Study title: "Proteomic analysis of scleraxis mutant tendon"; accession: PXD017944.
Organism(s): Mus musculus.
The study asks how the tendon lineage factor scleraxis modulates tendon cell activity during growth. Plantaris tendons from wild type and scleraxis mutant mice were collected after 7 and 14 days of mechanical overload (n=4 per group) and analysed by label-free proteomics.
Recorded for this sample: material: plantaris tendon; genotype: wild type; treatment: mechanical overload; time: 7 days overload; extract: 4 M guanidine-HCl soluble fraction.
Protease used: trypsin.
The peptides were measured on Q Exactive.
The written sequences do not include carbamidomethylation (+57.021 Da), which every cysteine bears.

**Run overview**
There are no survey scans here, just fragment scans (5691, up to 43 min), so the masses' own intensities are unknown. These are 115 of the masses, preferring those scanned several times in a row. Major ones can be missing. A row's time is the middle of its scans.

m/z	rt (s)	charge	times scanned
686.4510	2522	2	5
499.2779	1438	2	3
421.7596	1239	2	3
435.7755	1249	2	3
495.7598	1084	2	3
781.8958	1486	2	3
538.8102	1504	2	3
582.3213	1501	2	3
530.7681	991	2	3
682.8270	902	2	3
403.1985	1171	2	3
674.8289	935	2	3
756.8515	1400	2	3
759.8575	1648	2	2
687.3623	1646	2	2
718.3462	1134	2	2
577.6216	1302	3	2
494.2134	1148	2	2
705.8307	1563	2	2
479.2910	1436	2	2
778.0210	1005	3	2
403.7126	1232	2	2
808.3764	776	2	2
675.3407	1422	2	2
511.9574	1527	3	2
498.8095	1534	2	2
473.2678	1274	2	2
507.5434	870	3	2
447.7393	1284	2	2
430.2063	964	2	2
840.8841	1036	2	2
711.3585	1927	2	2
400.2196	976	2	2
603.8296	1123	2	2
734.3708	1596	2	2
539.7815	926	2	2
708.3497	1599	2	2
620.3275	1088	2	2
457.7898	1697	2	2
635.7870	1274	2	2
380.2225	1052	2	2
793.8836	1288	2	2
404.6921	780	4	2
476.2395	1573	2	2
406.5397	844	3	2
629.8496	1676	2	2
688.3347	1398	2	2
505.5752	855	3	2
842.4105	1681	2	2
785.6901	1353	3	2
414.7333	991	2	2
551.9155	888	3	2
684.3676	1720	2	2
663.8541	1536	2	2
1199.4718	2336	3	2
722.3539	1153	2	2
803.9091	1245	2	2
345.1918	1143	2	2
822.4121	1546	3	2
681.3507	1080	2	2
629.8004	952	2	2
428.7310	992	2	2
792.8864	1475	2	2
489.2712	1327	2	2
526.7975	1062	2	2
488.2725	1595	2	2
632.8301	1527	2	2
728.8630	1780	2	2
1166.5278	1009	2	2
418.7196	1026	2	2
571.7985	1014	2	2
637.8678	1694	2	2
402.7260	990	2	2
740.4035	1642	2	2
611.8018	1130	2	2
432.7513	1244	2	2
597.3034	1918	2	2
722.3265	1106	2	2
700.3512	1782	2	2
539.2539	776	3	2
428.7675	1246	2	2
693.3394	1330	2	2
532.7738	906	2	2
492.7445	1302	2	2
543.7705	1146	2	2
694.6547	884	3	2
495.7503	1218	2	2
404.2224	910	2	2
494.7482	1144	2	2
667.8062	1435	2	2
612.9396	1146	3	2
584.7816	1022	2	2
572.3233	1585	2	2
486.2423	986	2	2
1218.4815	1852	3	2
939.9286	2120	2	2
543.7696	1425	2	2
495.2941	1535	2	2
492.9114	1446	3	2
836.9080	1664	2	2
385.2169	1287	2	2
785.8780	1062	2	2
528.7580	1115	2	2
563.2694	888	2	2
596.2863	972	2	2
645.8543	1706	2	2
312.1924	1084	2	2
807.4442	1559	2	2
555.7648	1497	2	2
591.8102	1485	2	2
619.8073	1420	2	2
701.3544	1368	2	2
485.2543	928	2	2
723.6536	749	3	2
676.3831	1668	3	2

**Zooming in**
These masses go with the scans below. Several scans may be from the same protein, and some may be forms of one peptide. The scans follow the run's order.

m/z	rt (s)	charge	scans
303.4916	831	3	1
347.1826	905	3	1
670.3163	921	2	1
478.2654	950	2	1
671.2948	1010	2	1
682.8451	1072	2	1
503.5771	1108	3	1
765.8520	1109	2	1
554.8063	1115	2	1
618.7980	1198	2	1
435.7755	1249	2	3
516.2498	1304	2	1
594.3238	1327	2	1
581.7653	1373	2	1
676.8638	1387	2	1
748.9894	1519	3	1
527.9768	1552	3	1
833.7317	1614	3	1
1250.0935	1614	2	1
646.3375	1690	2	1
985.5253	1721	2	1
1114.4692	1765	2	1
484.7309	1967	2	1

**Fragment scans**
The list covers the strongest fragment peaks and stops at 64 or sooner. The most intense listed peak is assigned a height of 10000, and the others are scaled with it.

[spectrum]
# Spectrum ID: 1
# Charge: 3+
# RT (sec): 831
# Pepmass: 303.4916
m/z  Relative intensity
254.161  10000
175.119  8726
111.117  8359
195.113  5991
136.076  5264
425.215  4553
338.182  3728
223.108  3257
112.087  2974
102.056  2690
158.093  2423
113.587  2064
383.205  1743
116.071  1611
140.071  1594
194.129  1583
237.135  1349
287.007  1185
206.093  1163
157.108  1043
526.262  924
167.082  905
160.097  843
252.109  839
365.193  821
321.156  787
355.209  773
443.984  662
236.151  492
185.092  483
Assigned peaks:
- 175.119: y1+
- 338.182: y2+
- 425.215: y3+
- 526.262: y4+
- 254.161: b2+
- 383.205: b3+
- 157.108: y1-H2O+
- 158.093: y1-NH3+
- 321.156: y2-NH3+
- 236.151: b2-H2O+
- 237.135: b2-NH3+
- 365.193: b3-H2O+
- 355.209: a3+
- 102.056: immonium E
- 112.087: immonium R-NH3
- 136.076: immonium Y
Candidates: {"RPETSYR": "99%"}
Source protein: Tenascin (Tnc, Q80YX1)

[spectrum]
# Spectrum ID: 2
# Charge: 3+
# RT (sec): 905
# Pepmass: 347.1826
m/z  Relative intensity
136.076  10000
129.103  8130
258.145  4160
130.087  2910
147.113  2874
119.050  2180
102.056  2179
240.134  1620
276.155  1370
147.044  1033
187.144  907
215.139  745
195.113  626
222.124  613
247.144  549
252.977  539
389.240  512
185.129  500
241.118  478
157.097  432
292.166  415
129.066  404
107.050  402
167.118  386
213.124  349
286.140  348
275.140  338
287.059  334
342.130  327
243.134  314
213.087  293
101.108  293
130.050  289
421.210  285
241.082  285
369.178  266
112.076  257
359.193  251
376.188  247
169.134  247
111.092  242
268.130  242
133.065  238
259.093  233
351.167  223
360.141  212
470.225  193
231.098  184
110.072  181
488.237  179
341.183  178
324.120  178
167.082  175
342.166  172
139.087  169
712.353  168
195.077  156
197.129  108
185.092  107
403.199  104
Assigned peaks:
- 147.113: y1+
- 276.155: y2+
- 389.240: y3+
- 258.145: b2+
- 359.193: b3+
- 488.237: b4+
- 129.103: y1-H2O+
- 130.087: y1-NH3+
- 240.134: b2-H2O+
- 241.118: b2-NH3+
- 342.166: b3-NH3+
- 470.225: b4-H2O+
- 102.056: a1+
- 213.087: TE-H2O internal
- 215.139: LE-CO internal
- 231.098: TE internal
- 243.134: LE internal
- 101.108: immonium K
- 136.076: immonium Y
Candidates: {"EKTEYLEK": "99%"}
Source protein: Structural maintenance of chromosomes protein 5 (Smc5, Q8CG46)

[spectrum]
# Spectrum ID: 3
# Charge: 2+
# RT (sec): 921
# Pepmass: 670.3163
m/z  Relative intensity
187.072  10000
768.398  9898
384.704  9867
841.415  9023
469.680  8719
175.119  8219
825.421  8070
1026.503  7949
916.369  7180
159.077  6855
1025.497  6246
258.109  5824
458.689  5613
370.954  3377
Assigned peaks:
- 175.119: y1+
- 768.398: y8+
- 384.704: y8++
- 825.421: y9+
- 1025.497: y11+
- 187.072: b2+
- 258.109: b3+
- 159.077: a2+
- 1026.503: y11+ isotope
Candidates: {"GEAGP[+15.9949]SGPP[+15.9949]GPTGAR": "35%"}
Source protein: Collagen alpha-1(I) chain (Col1a1, P11087), if the peptide is right

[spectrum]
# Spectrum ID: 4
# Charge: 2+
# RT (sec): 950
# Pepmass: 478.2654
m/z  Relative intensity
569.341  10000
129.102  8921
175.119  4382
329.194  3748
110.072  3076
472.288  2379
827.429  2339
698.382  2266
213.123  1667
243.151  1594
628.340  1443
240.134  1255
Assigned peaks:
- 175.119: y1+
- 472.288: y4+
- 569.341: y5+
- 698.382: y6+
- 827.429: y7+
- 240.134: b2-H2O+
Candidates: {"KEEPPSLR": "99%"}
Source protein: Fibrinogen beta chain (Fgb, Q8K0E8)

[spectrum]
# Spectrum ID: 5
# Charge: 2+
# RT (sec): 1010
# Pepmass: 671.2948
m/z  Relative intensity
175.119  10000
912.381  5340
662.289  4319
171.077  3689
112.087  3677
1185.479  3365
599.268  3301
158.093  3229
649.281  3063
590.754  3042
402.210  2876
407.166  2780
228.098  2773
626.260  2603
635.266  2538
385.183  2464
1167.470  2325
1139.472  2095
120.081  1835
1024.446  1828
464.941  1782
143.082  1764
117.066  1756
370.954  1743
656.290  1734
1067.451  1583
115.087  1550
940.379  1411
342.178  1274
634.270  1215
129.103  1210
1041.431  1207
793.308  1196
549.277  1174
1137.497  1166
Assigned peaks: none
Candidates: none found

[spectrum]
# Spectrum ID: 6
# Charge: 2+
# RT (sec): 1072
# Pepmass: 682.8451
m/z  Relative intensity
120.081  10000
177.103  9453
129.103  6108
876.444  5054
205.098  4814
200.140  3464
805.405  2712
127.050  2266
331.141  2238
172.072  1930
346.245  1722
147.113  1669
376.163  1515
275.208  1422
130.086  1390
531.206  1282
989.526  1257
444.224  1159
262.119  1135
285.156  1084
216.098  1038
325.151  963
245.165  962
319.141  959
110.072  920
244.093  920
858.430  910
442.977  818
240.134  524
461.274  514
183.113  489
Assigned peaks:
- 147.113: y1+
- 275.208: y2+
- 346.245: y3+
- 461.274: y4+
- 805.405: y7+
- 876.444: y8+
- 989.526: y9+
- 205.098: b2+
- 262.119: b3+
- 376.163: b4+
- 129.103: y1-H2O+
- 130.086: y1-NH3+
- 858.430: y8-H2O+
- 177.103: a2+
- 172.072: GN internal
- 200.140: AK internal
- 216.098: TN internal
- 244.093: NE internal
- 285.156: GNI internal
- 319.141: FGN internal
- 120.081: immonium F
Candidates: {"GFGNIATNEDAKK": "99%"}
Source protein: Fibrinogen beta chain (Fgb, Q8K0E8)

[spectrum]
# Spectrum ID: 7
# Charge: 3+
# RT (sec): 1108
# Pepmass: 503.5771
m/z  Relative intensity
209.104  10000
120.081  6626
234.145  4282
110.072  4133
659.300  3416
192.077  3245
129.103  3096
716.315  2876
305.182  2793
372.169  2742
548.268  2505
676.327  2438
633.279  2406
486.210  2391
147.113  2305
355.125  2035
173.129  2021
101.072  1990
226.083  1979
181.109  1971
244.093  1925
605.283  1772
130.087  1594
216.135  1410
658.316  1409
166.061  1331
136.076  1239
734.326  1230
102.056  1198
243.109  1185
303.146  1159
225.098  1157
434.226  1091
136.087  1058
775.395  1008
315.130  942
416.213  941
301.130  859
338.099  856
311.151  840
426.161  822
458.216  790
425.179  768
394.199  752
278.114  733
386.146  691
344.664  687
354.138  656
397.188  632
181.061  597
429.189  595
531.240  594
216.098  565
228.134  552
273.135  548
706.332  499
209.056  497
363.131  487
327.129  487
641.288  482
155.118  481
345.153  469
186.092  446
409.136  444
Assigned peaks:
- 147.113: y1+
- 234.145: y2+
- 305.182: y3+
- 434.226: y4+
- 548.268: y5+
- 676.327: y6+
- 775.395: y7+
- 209.104: b2+
- 372.169: b3+
- 429.189: b4+
- 486.210: b5+
- 633.279: b6+
- 734.326: b7+
- 129.103: y1-H2O+
- 130.087: y1-NH3+
- 216.135: y2-H2O+
- 416.213: y4-H2O+
- 531.240: y5-NH3+
- 658.316: y6-H2O+
- 659.300: y6-NH3+
- 716.315: b7-H2O+
- 181.109: a2+
- 458.216: a5+
- 605.283: a6+
- 706.332: a7+
- 216.098: NE-CO internal
- 226.083: NE-H2O internal
- 228.134: VQ internal
- 243.109: QN internal
- 244.093: NE internal
- 273.135: HY-CO internal
- 278.114: YGG internal
- 301.130: HY internal
- 315.130: NEA internal
- 425.179: YGGF internal
- 101.072: immonium Q
- 102.056: immonium E
- 110.072: immonium H
- 120.081: immonium F
- 136.076: immonium Y
Candidates: {"AHYGGFTVQNEASK": "99%"}
Source protein: Fibrinogen beta chain (Fgb, Q8K0E8)

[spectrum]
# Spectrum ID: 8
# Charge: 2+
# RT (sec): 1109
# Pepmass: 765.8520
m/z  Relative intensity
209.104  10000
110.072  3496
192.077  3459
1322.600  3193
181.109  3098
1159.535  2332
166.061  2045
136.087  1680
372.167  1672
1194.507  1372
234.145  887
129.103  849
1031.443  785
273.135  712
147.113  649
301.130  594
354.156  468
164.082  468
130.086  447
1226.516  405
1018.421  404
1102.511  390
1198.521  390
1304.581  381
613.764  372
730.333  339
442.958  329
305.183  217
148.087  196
Against scan 7, this peptide measures about 21.98 Da heavier. The peaks in common include that scan's b2+, b3+, y1+, y2+ and y3+.
Assigned peaks:
- 147.113: y1+
- 234.145: y2+
- 305.183: y3+
- 1102.511: y10+
- 1159.535: y11+
- 1322.600: y12+
- 730.333: y13++
- 209.104: b2+
- 372.167: b3+
- 1226.516: b11+
- 613.764: b11++
- 129.103: y1-H2O+
- 130.086: y1-NH3+
- 1304.581: y12-H2O+
- 354.156: b3-H2O+
- 181.109: a2+
- 1198.521: a11+
- 273.135: HY-CO internal
- 301.130: HY internal
- 110.072: immonium H
Candidates: {"AHYGGFTVQNEASK with a sodium ion in place of a proton (+21.982 Da); the site is not settled": "90%"}
Source protein: Fibrinogen beta chain (Fgb, Q8K0E8)

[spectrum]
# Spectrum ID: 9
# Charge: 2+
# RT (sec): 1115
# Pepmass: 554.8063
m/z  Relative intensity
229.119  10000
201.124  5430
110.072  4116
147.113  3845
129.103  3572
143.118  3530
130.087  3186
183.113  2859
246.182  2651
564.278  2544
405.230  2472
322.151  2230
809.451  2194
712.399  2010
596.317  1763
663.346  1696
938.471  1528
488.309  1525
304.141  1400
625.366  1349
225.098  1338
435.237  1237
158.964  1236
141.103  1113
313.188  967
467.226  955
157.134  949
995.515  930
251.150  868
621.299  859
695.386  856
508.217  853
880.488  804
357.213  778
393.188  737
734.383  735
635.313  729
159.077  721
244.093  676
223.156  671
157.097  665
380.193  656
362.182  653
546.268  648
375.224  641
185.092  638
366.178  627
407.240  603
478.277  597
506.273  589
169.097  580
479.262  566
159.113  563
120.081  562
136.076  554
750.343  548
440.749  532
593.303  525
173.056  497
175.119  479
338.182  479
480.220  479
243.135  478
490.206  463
Assigned peaks:
- 147.113: y1+
- 246.182: y2+
- 375.224: y3+
- 488.309: y4+
- 625.366: y5+
- 313.188: y5++
- 712.399: y6+
- 809.451: y7+
- 405.230: y7++
- 880.488: y8+
- 440.749: y8++
- 995.515: y9+
- 229.119: b2+
- 621.299: b6+
- 734.383: b7+
- 129.103: y1-H2O+
- 130.087: y1-NH3+
- 357.213: y3-H2O+
- 201.124: a2+
- 593.303: a6+
- 141.103: AP-CO internal
- 157.097: PS-CO internal
- 169.097: AP internal
- 185.092: PS internal
- 223.156: HI-CO internal
- 225.098: SH internal
- 243.135: IE internal
- 251.150: HI internal
- 304.141: PSH-H2O internal
- 322.151: PSH internal
- 338.182: SHI internal
- 362.182: HIE-H2O internal
- 380.193: HIE internal
- 393.188: APSH internal
- 435.237: PSHI internal
- 467.226: SHIE internal
- 479.262: HIEV internal
- 564.278: PSHIE internal
- 663.346: PSHIEV internal
- 110.072: immonium H
Candidates: {"LDAPSHIEVK": "99%"}
Source protein: Tenascin (Tnc, Q80YX1)

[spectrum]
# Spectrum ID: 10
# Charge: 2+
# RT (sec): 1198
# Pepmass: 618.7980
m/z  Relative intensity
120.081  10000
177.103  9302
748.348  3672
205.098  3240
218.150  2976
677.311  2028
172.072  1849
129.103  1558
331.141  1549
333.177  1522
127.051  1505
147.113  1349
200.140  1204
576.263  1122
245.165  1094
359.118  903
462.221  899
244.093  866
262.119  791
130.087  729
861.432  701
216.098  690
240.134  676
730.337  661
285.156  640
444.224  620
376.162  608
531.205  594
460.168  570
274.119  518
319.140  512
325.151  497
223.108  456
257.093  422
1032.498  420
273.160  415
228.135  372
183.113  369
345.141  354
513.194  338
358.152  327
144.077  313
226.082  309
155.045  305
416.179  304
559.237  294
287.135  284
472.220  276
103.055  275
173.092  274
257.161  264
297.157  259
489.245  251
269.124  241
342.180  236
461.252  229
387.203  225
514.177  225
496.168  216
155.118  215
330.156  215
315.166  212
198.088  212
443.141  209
Against scan 6, the neutral mass is about 128.09 Da lighter. Recurring here: scan 6's b2+, b3+, b4+ and y1+. Shifted by that mass: scan 6's y3+ to 218.150 (y2+ here), y4+ to 333.177 (y3+ here), y7+ to 677.311 (y6+ here), y8+ to 748.348 (y7+ here), y9+ to 861.432 (y8+ here).
Assigned peaks:
- 147.113: y1+
- 218.150: y2+
- 333.177: y3+
- 462.221: y4+
- 576.263: y5+
- 677.311: y6+
- 748.348: y7+
- 861.432: y8+
- 1032.498: y10+
- 205.098: b2+
- 262.119: b3+
- 376.162: b4+
- 489.245: b5+
- 129.103: y1-H2O+
- 130.087: y1-NH3+
- 200.140: y2-H2O+
- 315.166: y3-H2O+
- 559.237: y5-NH3+
- 330.156: y6-H2O++
- 730.337: y7-H2O+
- 358.152: b4-H2O+
- 472.220: b5-NH3+
- 177.103: a2+
- 461.252: a5+
- 144.077: GN-CO internal
- 172.072: GN internal
- 173.092: AT internal
- 198.088: TN-H2O internal
- 216.098: TN internal
- 226.082: NE-H2O internal
- 228.135: NI internal
- 244.093: NE internal
- 269.124: ATN-H2O internal
- 285.156: GNI internal
- 287.135: ATN internal
- 319.140: FGN internal
- 345.141: TNE internal
- 359.118: NED internal
- 416.179: ATNE internal
- 460.168: TNED internal
- 120.081: immonium F
Candidates: {"GFGNIATNEDAK": "99%"}
Source protein: Fibrinogen beta chain (Fgb, Q8K0E8)

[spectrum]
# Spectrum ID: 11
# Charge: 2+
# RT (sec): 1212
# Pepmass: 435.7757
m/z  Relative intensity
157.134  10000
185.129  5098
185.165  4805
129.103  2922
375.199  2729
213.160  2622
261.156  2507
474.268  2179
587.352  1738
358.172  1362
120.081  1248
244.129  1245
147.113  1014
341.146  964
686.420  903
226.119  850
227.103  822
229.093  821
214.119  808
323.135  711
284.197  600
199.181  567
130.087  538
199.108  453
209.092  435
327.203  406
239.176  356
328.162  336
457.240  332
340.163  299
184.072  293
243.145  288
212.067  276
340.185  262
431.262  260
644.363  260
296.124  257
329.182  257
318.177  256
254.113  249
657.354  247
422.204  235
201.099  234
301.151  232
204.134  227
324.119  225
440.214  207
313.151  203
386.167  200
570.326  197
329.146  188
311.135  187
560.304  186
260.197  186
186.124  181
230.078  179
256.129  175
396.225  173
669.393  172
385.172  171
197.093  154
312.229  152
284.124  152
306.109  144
Assigned peaks:
- 147.113: y1+
- 261.156: y2+
- 375.199: y3+
- 474.268: y4+
- 587.352: y5+
- 686.420: y6+
- 185.129: b2+
- 284.197: b3+
- 129.103: y1-H2O+
- 130.087: y1-NH3+
- 243.145: y2-H2O+
- 244.129: y2-NH3+
- 358.172: y3-NH3+
- 457.240: y4-NH3+
- 570.326: y5-NH3+
- 669.393: y6-NH3+
- 157.134: a2+
- 185.165: LV-CO internal
- 186.124: VN-CO internal
- 201.099: NN-CO internal
- 213.160: LV internal
- 214.119: VN internal
- 229.093: NN internal
- 312.229: VLV internal
- 327.203: LVN internal
- 328.162: VNN internal
Candidates: {"ALVLVNNK": "99%"}
Source protein: Biglycan (Bgn, P28653)

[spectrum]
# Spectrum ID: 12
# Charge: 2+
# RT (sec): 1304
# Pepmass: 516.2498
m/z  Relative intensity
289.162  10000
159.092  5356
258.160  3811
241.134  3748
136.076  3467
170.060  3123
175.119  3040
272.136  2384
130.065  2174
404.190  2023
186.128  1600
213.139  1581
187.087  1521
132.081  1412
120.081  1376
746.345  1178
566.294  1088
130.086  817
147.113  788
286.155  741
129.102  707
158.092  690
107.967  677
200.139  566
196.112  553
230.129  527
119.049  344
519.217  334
Assigned peaks:
- 175.119: y1+
- 289.162: y2+
- 404.190: y3+
- 519.217: y4+
- 746.345: y6+
- 286.155: b2+
- 158.092: y1-NH3+
- 272.136: y2-NH3+
- 258.160: a2+
- 159.092: immonium W
Candidates: {"WVNLDN[+0.9840]NR": "98%"}
Source protein: Prolargin (Prelp, Q9JK53)

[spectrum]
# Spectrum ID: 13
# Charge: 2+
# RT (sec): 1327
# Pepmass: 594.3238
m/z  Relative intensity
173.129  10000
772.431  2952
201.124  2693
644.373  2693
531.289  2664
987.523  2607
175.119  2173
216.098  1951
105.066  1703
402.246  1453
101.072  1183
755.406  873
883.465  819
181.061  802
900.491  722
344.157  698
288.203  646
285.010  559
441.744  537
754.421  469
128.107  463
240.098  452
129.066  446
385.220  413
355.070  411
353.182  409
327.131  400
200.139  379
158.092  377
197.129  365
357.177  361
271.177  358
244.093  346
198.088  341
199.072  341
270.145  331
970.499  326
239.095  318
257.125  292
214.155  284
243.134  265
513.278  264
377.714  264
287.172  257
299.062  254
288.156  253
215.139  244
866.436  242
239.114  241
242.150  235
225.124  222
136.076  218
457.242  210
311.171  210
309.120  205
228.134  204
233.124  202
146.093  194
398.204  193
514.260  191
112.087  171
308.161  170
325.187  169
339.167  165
Assigned peaks:
- 175.119: y1+
- 288.203: y2+
- 402.246: y3+
- 531.289: y4+
- 644.373: y5+
- 772.431: y6+
- 900.491: y7+
- 987.523: y8+
- 201.124: b2+
- 288.156: b3+
- 158.092: y1-NH3+
- 271.177: y2-NH3+
- 385.220: y3-NH3+
- 513.278: y4-H2O+
- 514.260: y4-NH3+
- 754.421: y6-H2O+
- 755.406: y6-NH3+
- 377.714: y6-H2O++
- 883.465: y7-NH3+
- 441.744: y7-H2O++
- 970.499: y8-NH3+
- 270.145: b3-H2O+
- 398.204: b4-H2O+
- 173.129: a2+
- 198.088: SQ-H2O internal
- 200.139: NI-CO internal
- 214.155: QI-CO internal
- 215.139: IE-CO internal
- 216.098: SQ internal
- 225.124: IE-H2O internal
- 228.134: NI internal
- 242.150: QI internal
- 243.134: IE internal
- 244.093: EN internal
- 257.125: QQ internal
- 339.167: IEN-H2O internal
- 344.157: SQQ internal
- 357.177: IEN internal
- 457.242: LSQQ internal
- 101.072: immonium Q
- 112.087: immonium R-NH3
Candidates: {"SLSQQIENIR": "99%"}
Source protein: Collagen alpha-1(I) chain (Col1a1, P11087)

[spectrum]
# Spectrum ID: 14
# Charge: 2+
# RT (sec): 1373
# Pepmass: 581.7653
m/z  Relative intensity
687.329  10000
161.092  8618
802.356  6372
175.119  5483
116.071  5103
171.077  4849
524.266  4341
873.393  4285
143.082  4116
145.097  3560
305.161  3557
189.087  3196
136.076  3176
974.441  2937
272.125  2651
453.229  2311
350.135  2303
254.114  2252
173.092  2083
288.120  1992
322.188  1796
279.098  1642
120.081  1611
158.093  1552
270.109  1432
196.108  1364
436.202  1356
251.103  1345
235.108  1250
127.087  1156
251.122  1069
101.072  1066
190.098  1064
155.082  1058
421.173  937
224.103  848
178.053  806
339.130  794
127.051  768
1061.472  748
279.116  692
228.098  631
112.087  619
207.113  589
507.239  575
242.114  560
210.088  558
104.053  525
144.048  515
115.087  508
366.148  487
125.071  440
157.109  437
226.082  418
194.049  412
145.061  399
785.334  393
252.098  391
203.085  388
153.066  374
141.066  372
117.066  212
Assigned peaks:
- 175.119: y1+
- 322.188: y2+
- 453.229: y3+
- 524.266: y4+
- 687.329: y5+
- 802.356: y6+
- 873.393: y7+
- 974.441: y8+
- 1061.472: y9+
- 189.087: b2+
- 157.109: y1-H2O+
- 158.093: y1-NH3+
- 305.161: y2-NH3+
- 436.202: y3-NH3+
- 507.239: y4-NH3+
- 785.334: y6-NH3+
- 171.077: b2-H2O+
- 272.125: b3-H2O+
- 161.092: a2+
- 145.097: TA-CO internal
- 155.082: TA-H2O internal
- 173.092: TA internal
- 203.085: AM internal
- 207.113: YA-CO internal
- 235.108: YA internal
- 251.103: DY-CO internal
- 251.122: MF-CO internal
- 270.109: TAD-H2O internal
- 279.098: DY internal
- 279.116: MF internal
- 288.120: TAD internal
- 350.135: ADY internal
- 366.148: YAM internal
- 421.173: ADYA internal
- 104.053: immonium M
- 112.087: immonium R-NH3
- 120.081: immonium F
- 136.076: immonium Y
Candidates: {"TSTADYAMFR": "99%"}
Source protein: Fibrinogen gamma chain (Fgg, Q8VCM7)

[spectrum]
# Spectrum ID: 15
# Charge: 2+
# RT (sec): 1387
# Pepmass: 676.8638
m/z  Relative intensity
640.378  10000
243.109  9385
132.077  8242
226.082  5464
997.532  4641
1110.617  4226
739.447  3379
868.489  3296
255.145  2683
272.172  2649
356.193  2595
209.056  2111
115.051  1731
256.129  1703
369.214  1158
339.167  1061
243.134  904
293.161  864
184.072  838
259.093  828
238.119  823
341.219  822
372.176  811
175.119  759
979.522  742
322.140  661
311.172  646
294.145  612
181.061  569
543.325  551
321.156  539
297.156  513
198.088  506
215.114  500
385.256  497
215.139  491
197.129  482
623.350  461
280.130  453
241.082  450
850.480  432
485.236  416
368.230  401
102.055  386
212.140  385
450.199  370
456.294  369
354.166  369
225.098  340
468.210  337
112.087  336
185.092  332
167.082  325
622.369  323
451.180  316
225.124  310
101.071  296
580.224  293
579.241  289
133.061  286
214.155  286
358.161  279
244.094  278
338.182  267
Assigned peaks:
- 175.119: y1+
- 272.172: y2+
- 385.256: y3+
- 456.294: y4+
- 543.325: y5+
- 640.378: y6+
- 739.447: y7+
- 868.489: y8+
- 997.532: y9+
- 1110.617: y10+
- 243.109: b2+
- 356.193: b3+
- 485.236: b4+
- 255.145: y2-NH3+
- 368.230: y3-NH3+
- 622.369: y6-H2O+
- 623.350: y6-NH3+
- 850.480: y8-H2O+
- 979.522: y9-H2O+
- 225.098: b2-H2O+
- 226.082: b2-NH3+
- 338.182: b3-H2O+
- 339.167: b3-NH3+
- 468.210: b4-NH3+
- 215.114: a2+
- 167.082: PS-H2O internal
- 185.092: PS internal
- 197.129: VP internal
- 215.139: LE-CO internal
- 225.124: LE-H2O internal
- 238.119: PSA-H2O internal
- 241.082: EE-H2O internal
- 243.134: LE internal
- 256.129: PSA internal
- 259.093: EE internal
- 354.166: LEE-H2O internal
- 358.161: EEV internal
- 369.214: PSAL internal
- 372.176: LEE internal
- 101.071: immonium Q
- 102.055: immonium E
- 112.087: immonium R-NH3
Candidates: {"NQLEEVPSALPR": "99%"}
Source protein: Prolargin (Prelp, Q9JK53)

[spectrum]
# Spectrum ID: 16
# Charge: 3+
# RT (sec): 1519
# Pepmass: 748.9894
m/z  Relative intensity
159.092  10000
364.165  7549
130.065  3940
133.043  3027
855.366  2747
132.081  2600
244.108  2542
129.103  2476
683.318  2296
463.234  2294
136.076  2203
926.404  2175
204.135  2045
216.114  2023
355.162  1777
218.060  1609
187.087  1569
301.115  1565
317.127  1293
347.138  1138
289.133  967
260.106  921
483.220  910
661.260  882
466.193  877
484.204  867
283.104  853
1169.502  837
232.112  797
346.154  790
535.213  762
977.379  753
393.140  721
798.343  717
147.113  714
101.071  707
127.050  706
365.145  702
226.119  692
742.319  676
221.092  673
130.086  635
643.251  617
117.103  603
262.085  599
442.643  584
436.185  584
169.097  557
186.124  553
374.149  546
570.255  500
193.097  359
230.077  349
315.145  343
Assigned peaks:
- 147.113: y1+
- 204.135: y2+
- 364.165: y3+
- 463.234: y4+
- 683.318: y6+
- 798.343: y7+
- 855.366: y8+
- 926.404: y9+
- 1169.502: y11+
- 301.115: b3+
- 661.260: b6+
- 977.379: b9+
- 129.103: y1-H2O+
- 130.086: y1-NH3+
- 186.124: y2-H2O+
- 346.154: y3-H2O+
- 347.138: y3-NH3+
- 283.104: b3-H2O+
- 483.220: b5-H2O+
- 484.204: b5-NH3+
- 643.251: b6-H2O+
- 742.319: b7-H2O+
- 101.071: a1+
- 193.097: GY-CO internal
- 216.114: GW-CO internal
- 218.060: CG internal
- 221.092: GY internal
- 230.077: GDG internal
- 232.112: CV-CO internal
- 244.108: GW internal
- 260.106: CV internal
- 262.085: TC internal
- 315.145: GWA internal
- 317.127: VCG internal
- 374.149: CGVG internal
- 393.140: GDGY internal
- 133.043: immonium C(cam)
- 136.076: immonium Y
- 159.092: immonium W
Candidates: {"QGDVTCVCGVGWAGDGYVCGK": "99%"}
Source protein: Thrombospondin-4 (Thbs4, Q9Z1T2)

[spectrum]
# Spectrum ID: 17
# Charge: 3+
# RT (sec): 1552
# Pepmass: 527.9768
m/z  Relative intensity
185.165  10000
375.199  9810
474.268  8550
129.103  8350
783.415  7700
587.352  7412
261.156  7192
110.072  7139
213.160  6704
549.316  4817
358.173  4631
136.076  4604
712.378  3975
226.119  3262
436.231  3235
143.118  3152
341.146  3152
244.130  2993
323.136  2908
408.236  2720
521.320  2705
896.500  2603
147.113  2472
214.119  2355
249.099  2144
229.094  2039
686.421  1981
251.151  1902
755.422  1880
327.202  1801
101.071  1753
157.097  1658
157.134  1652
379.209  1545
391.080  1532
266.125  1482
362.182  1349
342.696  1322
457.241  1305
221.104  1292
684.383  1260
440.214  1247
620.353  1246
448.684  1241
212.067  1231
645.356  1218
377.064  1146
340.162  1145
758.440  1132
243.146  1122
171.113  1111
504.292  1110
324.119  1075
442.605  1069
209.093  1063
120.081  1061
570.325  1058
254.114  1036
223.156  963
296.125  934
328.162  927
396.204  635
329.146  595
Against scan 11, the neutral mass is about 711.37 Da heavier. Recurring here: scan 11's y1+, y2+, y3+, y4+, y5+ and y6+. Moved by the same mass: that scan's b2+ to 896.500 (b8+ here).
Assigned peaks:
- 147.113: y1+
- 261.156: y2+
- 375.199: y3+
- 474.268: y4+
- 587.352: y5+
- 686.421: y6+
- 171.113: b2+
- 436.231: b4+
- 549.316: b5+
- 712.378: b6+
- 783.415: b7+
- 896.500: b8+
- 129.103: y1-H2O+
- 243.146: y2-H2O+
- 244.130: y2-NH3+
- 358.173: y3-NH3+
- 457.241: y4-NH3+
- 570.325: y5-NH3+
- 143.118: a2+
- 408.236: a4+
- 521.320: a5+
- 684.383: a6+
- 755.422: a7+
- 185.165: LV-CO internal
- 213.160: LV internal
- 214.119: VN internal
- 223.156: HL-CO internal
- 229.094: NN internal
- 251.151: HL internal
- 266.125: QH internal
- 327.202: LVN internal
- 328.162: VNN internal
- 379.209: LQH internal
- 101.071: immonium Q
- 110.072: immonium H
- 136.076: immonium Y
Candidates: {"GLQHLYALVLVNNK": "99%"}
Source protein: Biglycan (Bgn, P28653)

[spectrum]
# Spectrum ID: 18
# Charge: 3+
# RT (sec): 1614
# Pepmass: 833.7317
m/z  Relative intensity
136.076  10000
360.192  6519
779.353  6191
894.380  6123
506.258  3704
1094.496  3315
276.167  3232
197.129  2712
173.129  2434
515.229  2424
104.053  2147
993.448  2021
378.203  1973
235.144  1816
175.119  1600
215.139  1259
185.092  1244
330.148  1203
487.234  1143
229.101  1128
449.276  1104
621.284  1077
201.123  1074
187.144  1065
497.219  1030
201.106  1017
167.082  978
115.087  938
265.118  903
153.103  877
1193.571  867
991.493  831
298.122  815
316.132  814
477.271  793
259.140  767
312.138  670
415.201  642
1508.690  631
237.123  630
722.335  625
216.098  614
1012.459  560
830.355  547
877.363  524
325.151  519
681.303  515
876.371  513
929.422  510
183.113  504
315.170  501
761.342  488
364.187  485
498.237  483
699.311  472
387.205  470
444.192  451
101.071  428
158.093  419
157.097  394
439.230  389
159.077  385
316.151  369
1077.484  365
Assigned peaks:
- 175.119: y1+
- 276.167: y2+
- 506.258: y4+
- 621.284: y5+
- 722.335: y6+
- 779.353: y7+
- 894.380: y8+
- 993.448: y9+
- 1094.496: y10+
- 1193.571: y11+
- 1508.690: y14+
- 215.139: b2+
- 378.203: b3+
- 477.271: b4+
- 991.493: b10+
- 158.093: y1-NH3+
- 259.140: y2-NH3+
- 761.342: y7-H2O+
- 876.371: y8-H2O+
- 197.129: b2-H2O+
- 360.192: b3-H2O+
- 187.144: a2+
- 449.276: a4+
- 157.097: PS-CO internal
- 159.077: TG internal
- 167.082: PS-H2O internal
- 173.129: VT-CO internal
- 183.113: VT-H2O internal
- 185.092: PS internal
- 201.106: PM-CO internal
- 201.123: VT internal
- 216.098: TGG internal
- 229.101: PM internal
- 237.123: TY-CO internal
- 265.118: TY internal
- 298.122: PSM-H2O internal
- 312.138: PMT-H2O internal
- 316.132: PSM internal
- 316.151: TVD internal
- 330.148: PMT internal
- 364.187: TYV internal
- 415.201: PSMV internal
- 444.192: PMTGG internal
- 515.229: PMTGGA internal
- 104.053: immonium M
- 136.076: immonium Y
Candidates: {"ITYVPMTGGAPSMVTVDGTDTETR": "99%"}
Source protein: Tenascin (Tnc, Q80YX1)

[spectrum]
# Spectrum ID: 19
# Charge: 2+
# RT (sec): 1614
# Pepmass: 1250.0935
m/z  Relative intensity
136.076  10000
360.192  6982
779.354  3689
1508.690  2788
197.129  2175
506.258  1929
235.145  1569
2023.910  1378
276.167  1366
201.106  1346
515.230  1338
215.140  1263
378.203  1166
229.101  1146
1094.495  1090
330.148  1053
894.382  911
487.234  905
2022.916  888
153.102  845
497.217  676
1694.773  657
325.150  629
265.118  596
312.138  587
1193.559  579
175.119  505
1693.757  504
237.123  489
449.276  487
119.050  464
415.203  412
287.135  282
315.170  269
The same neutral mass as scan 18, at another charge and at about the same time. Recurring here: scan 18's y1+, y2+, y4+, y7+, y8+, y10+, y11+ and y14+.
Assigned peaks:
- 175.119: y1+
- 276.167: y2+
- 506.258: y4+
- 779.354: y7+
- 894.382: y8+
- 1094.495: y10+
- 1193.559: y11+
- 1508.690: y14+
- 1693.757: y17+
- 2022.916: y20+
- 215.140: b2+
- 378.203: b3+
- 197.129: b2-H2O+
- 360.192: b3-H2O+
- 201.106: PM-CO internal
- 229.101: PM internal
- 237.123: TY-CO internal
- 265.118: TY internal
- 287.135: TGGA internal
- 312.138: PMT-H2O internal
- 330.148: PMT internal
- 415.203: PSMV internal
- 515.230: PMTGGA internal
- 136.076: immonium Y
- 1694.773: y17+ isotope
- 2023.910: y20+ isotope
Candidates: {"ITYVPMTGGAPSMVTVDGTDTETR": "99%"}
Source protein: Tenascin (Tnc, Q80YX1)

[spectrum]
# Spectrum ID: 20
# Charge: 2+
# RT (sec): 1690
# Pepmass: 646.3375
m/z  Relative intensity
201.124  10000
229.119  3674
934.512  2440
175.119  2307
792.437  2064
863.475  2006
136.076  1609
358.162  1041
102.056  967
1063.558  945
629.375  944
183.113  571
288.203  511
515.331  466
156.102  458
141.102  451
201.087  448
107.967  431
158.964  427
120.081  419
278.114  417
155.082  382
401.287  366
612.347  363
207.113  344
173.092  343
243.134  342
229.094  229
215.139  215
Assigned peaks:
- 175.119: y1+
- 288.203: y2+
- 401.287: y3+
- 515.331: y4+
- 629.375: y5+
- 792.437: y6+
- 863.475: y7+
- 934.512: y8+
- 1063.558: y9+
- 229.119: b2+
- 358.162: b3+
- 612.347: y5-NH3+
- 201.124: a2+
- 173.092: EA-CO internal
- 201.087: EA internal
- 215.139: LE-CO internal
- 229.094: NN internal
- 243.134: LE internal
- 278.114: YN internal
- 102.056: immonium E
- 136.076: immonium Y
Candidates: {"DLEAAYNNLLR": "99%"}
Source protein: Myocilin (Myoc, O70624)

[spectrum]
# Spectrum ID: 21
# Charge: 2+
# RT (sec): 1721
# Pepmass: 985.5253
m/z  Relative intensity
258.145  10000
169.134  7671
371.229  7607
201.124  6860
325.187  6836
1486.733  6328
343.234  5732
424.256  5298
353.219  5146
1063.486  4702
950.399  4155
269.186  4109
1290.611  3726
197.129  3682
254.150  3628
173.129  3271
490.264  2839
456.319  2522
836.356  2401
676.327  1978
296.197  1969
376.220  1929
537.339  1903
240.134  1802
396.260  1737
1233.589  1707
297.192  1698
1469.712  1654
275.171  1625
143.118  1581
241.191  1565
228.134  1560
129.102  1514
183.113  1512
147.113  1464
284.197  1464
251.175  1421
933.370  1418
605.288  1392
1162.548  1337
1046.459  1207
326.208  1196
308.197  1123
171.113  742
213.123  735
Assigned peaks:
- 147.113: y1+
- 275.171: y3+
- 376.220: y4+
- 490.264: y5+
- 605.288: y6+
- 676.327: y7+
- 836.356: y8+
- 950.399: y9+
- 1063.486: y10+
- 1162.548: y11+
- 1233.589: y12+
- 1290.611: y13+
- 1486.733: y15+
- 201.124: b2+
- 371.229: b4+
- 129.102: y1-H2O+
- 258.145: y3-NH3+
- 933.370: y9-NH3+
- 1046.459: y10-NH3+
- 1469.712: y15-NH3+
- 183.113: b2-H2O+
- 296.197: b3-H2O+
- 353.219: b4-H2O+
- 173.129: a2+
- 343.234: a4+
- 143.118: LG-CO internal
- 169.134: PV-CO internal
- 171.113: LG internal
- 197.129: PV internal
- 228.134: IN internal
- 254.150: PVG internal
- 284.197: LGL internal
- 325.187: PVGA internal
- 424.256: PVGAV internal
- 537.339: PVGAVI internal
Candidates: {"ISLGLPVGAVINCADNTGAK": "99%"}
Source protein: Large ribosomal subunit protein uL14 (Rpl23, P62830)

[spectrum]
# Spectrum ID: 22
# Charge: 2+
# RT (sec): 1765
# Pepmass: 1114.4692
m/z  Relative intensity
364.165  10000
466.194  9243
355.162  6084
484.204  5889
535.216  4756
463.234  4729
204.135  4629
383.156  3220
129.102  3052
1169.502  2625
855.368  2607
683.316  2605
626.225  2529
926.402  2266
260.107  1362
Relative to scan 16, this peptide measures about 17.02 Da lighter. The peaks in common include scan 16's y2+, y3+, y4+, y6+, y8+, y9+ and y11+.
Assigned peaks:
- 204.135: y2+
- 364.165: y3+
- 463.234: y4+
- 683.316: y6+
- 855.368: y8+
- 926.402: y9+
- 1169.502: y11+
- 383.156: b4+
- 484.204: b5+
- 129.102: y1-H2O+
- 466.194: b5-H2O+
- 626.225: b6-H2O+
- 355.162: a4+
- 260.107: CV internal
Candidates: {"[-17.0265]-QGDVTCVCGVGWAGDGYVCGK": "90%"}
Source protein: Thrombospondin-4 (Thbs4, Q9Z1T2)

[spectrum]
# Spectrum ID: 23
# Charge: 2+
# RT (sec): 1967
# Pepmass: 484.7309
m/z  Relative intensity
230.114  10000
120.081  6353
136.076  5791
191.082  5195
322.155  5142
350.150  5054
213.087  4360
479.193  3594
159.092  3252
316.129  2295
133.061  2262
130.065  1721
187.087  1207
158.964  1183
Assigned peaks:
- 133.061: y1+
- 230.114: y2+
- 350.150: b2+
- 479.193: b3+
- 213.087: y2-NH3+
- 322.155: a2+
- 316.129: WE internal
- 120.081: immonium F
- 136.076: immonium Y
- 159.092: immonium W
Candidates: {"YWEIFPN": "98%"}
Source protein: Decorin (Dcn, P28654)

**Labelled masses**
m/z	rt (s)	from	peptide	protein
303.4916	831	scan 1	RPETSYR	Tnc
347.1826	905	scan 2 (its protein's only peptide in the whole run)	EKTEYLEK	Smc5 (rests on one peptide)
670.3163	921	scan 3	GEAGP[+15.9949]SGPP[+15.9949]GPTGAR (only a guess)	Col1a1, if the peptide is right
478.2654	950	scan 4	KEEPPSLR	Fgb
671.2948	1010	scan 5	unlabelled	-
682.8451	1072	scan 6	GFGNIATNEDAKK	Fgb
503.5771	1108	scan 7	AHYGGFTVQNEASK	Fgb
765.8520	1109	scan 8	AHYGGFTVQNEASK with a sodium ion in place of a proton (+21.982 Da) (unlocalised)	Fgb
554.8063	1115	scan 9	LDAPSHIEVK	Tnc
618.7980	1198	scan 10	GFGNIATNEDAK	Fgb
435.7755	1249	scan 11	ALVLVNNK	Bgn
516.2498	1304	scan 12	WVNLDN[+0.9840]NR	Prelp
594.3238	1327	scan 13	SLSQQIENIR	Col1a1
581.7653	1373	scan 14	TSTADYAMFR	Fgg
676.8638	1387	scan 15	NQLEEVPSALPR	Prelp
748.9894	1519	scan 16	QGDVTCVCGVGWAGDGYVCGK	Thbs4
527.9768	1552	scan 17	GLQHLYALVLVNNK	Bgn
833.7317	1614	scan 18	ITYVPMTGGAPSMVTVDGTDTETR	Tnc
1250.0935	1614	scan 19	ITYVPMTGGAPSMVTVDGTDTETR	Tnc
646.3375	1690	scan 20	DLEAAYNNLLR	Myoc
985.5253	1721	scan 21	ISLGLPVGAVINCADNTGAK	Rpl23
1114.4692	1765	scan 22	[-17.0265]-QGDVTCVCGVGWAGDGYVCGK	Thbs4
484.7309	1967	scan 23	YWEIFPN	Dcn

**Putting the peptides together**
- Scans 1, 9, 18 and 19: 3 peptides of Tenascin (Tnc, Q80YX1). These scans cover residues 763-769, 803-812 and 1651-1674 of its 2110 residues.
- Scans 4, 6, 7, 8 and 10: 4 peptides of Fibrinogen beta chain (Fgb, Q8K0E8). These scans cover residues 43-50, 292-304 and 344-357 of its 481 residues.
- Scans 11 and 17: 2 peptides of Biglycan (Bgn, P28653). These scans cover residues 113-126 of its 369 residues.
- Scans 12 and 15: 2 peptides of Prolargin (Prelp, Q9JK53). These scans cover residues 126-133 and 156-167 of its 378 residues.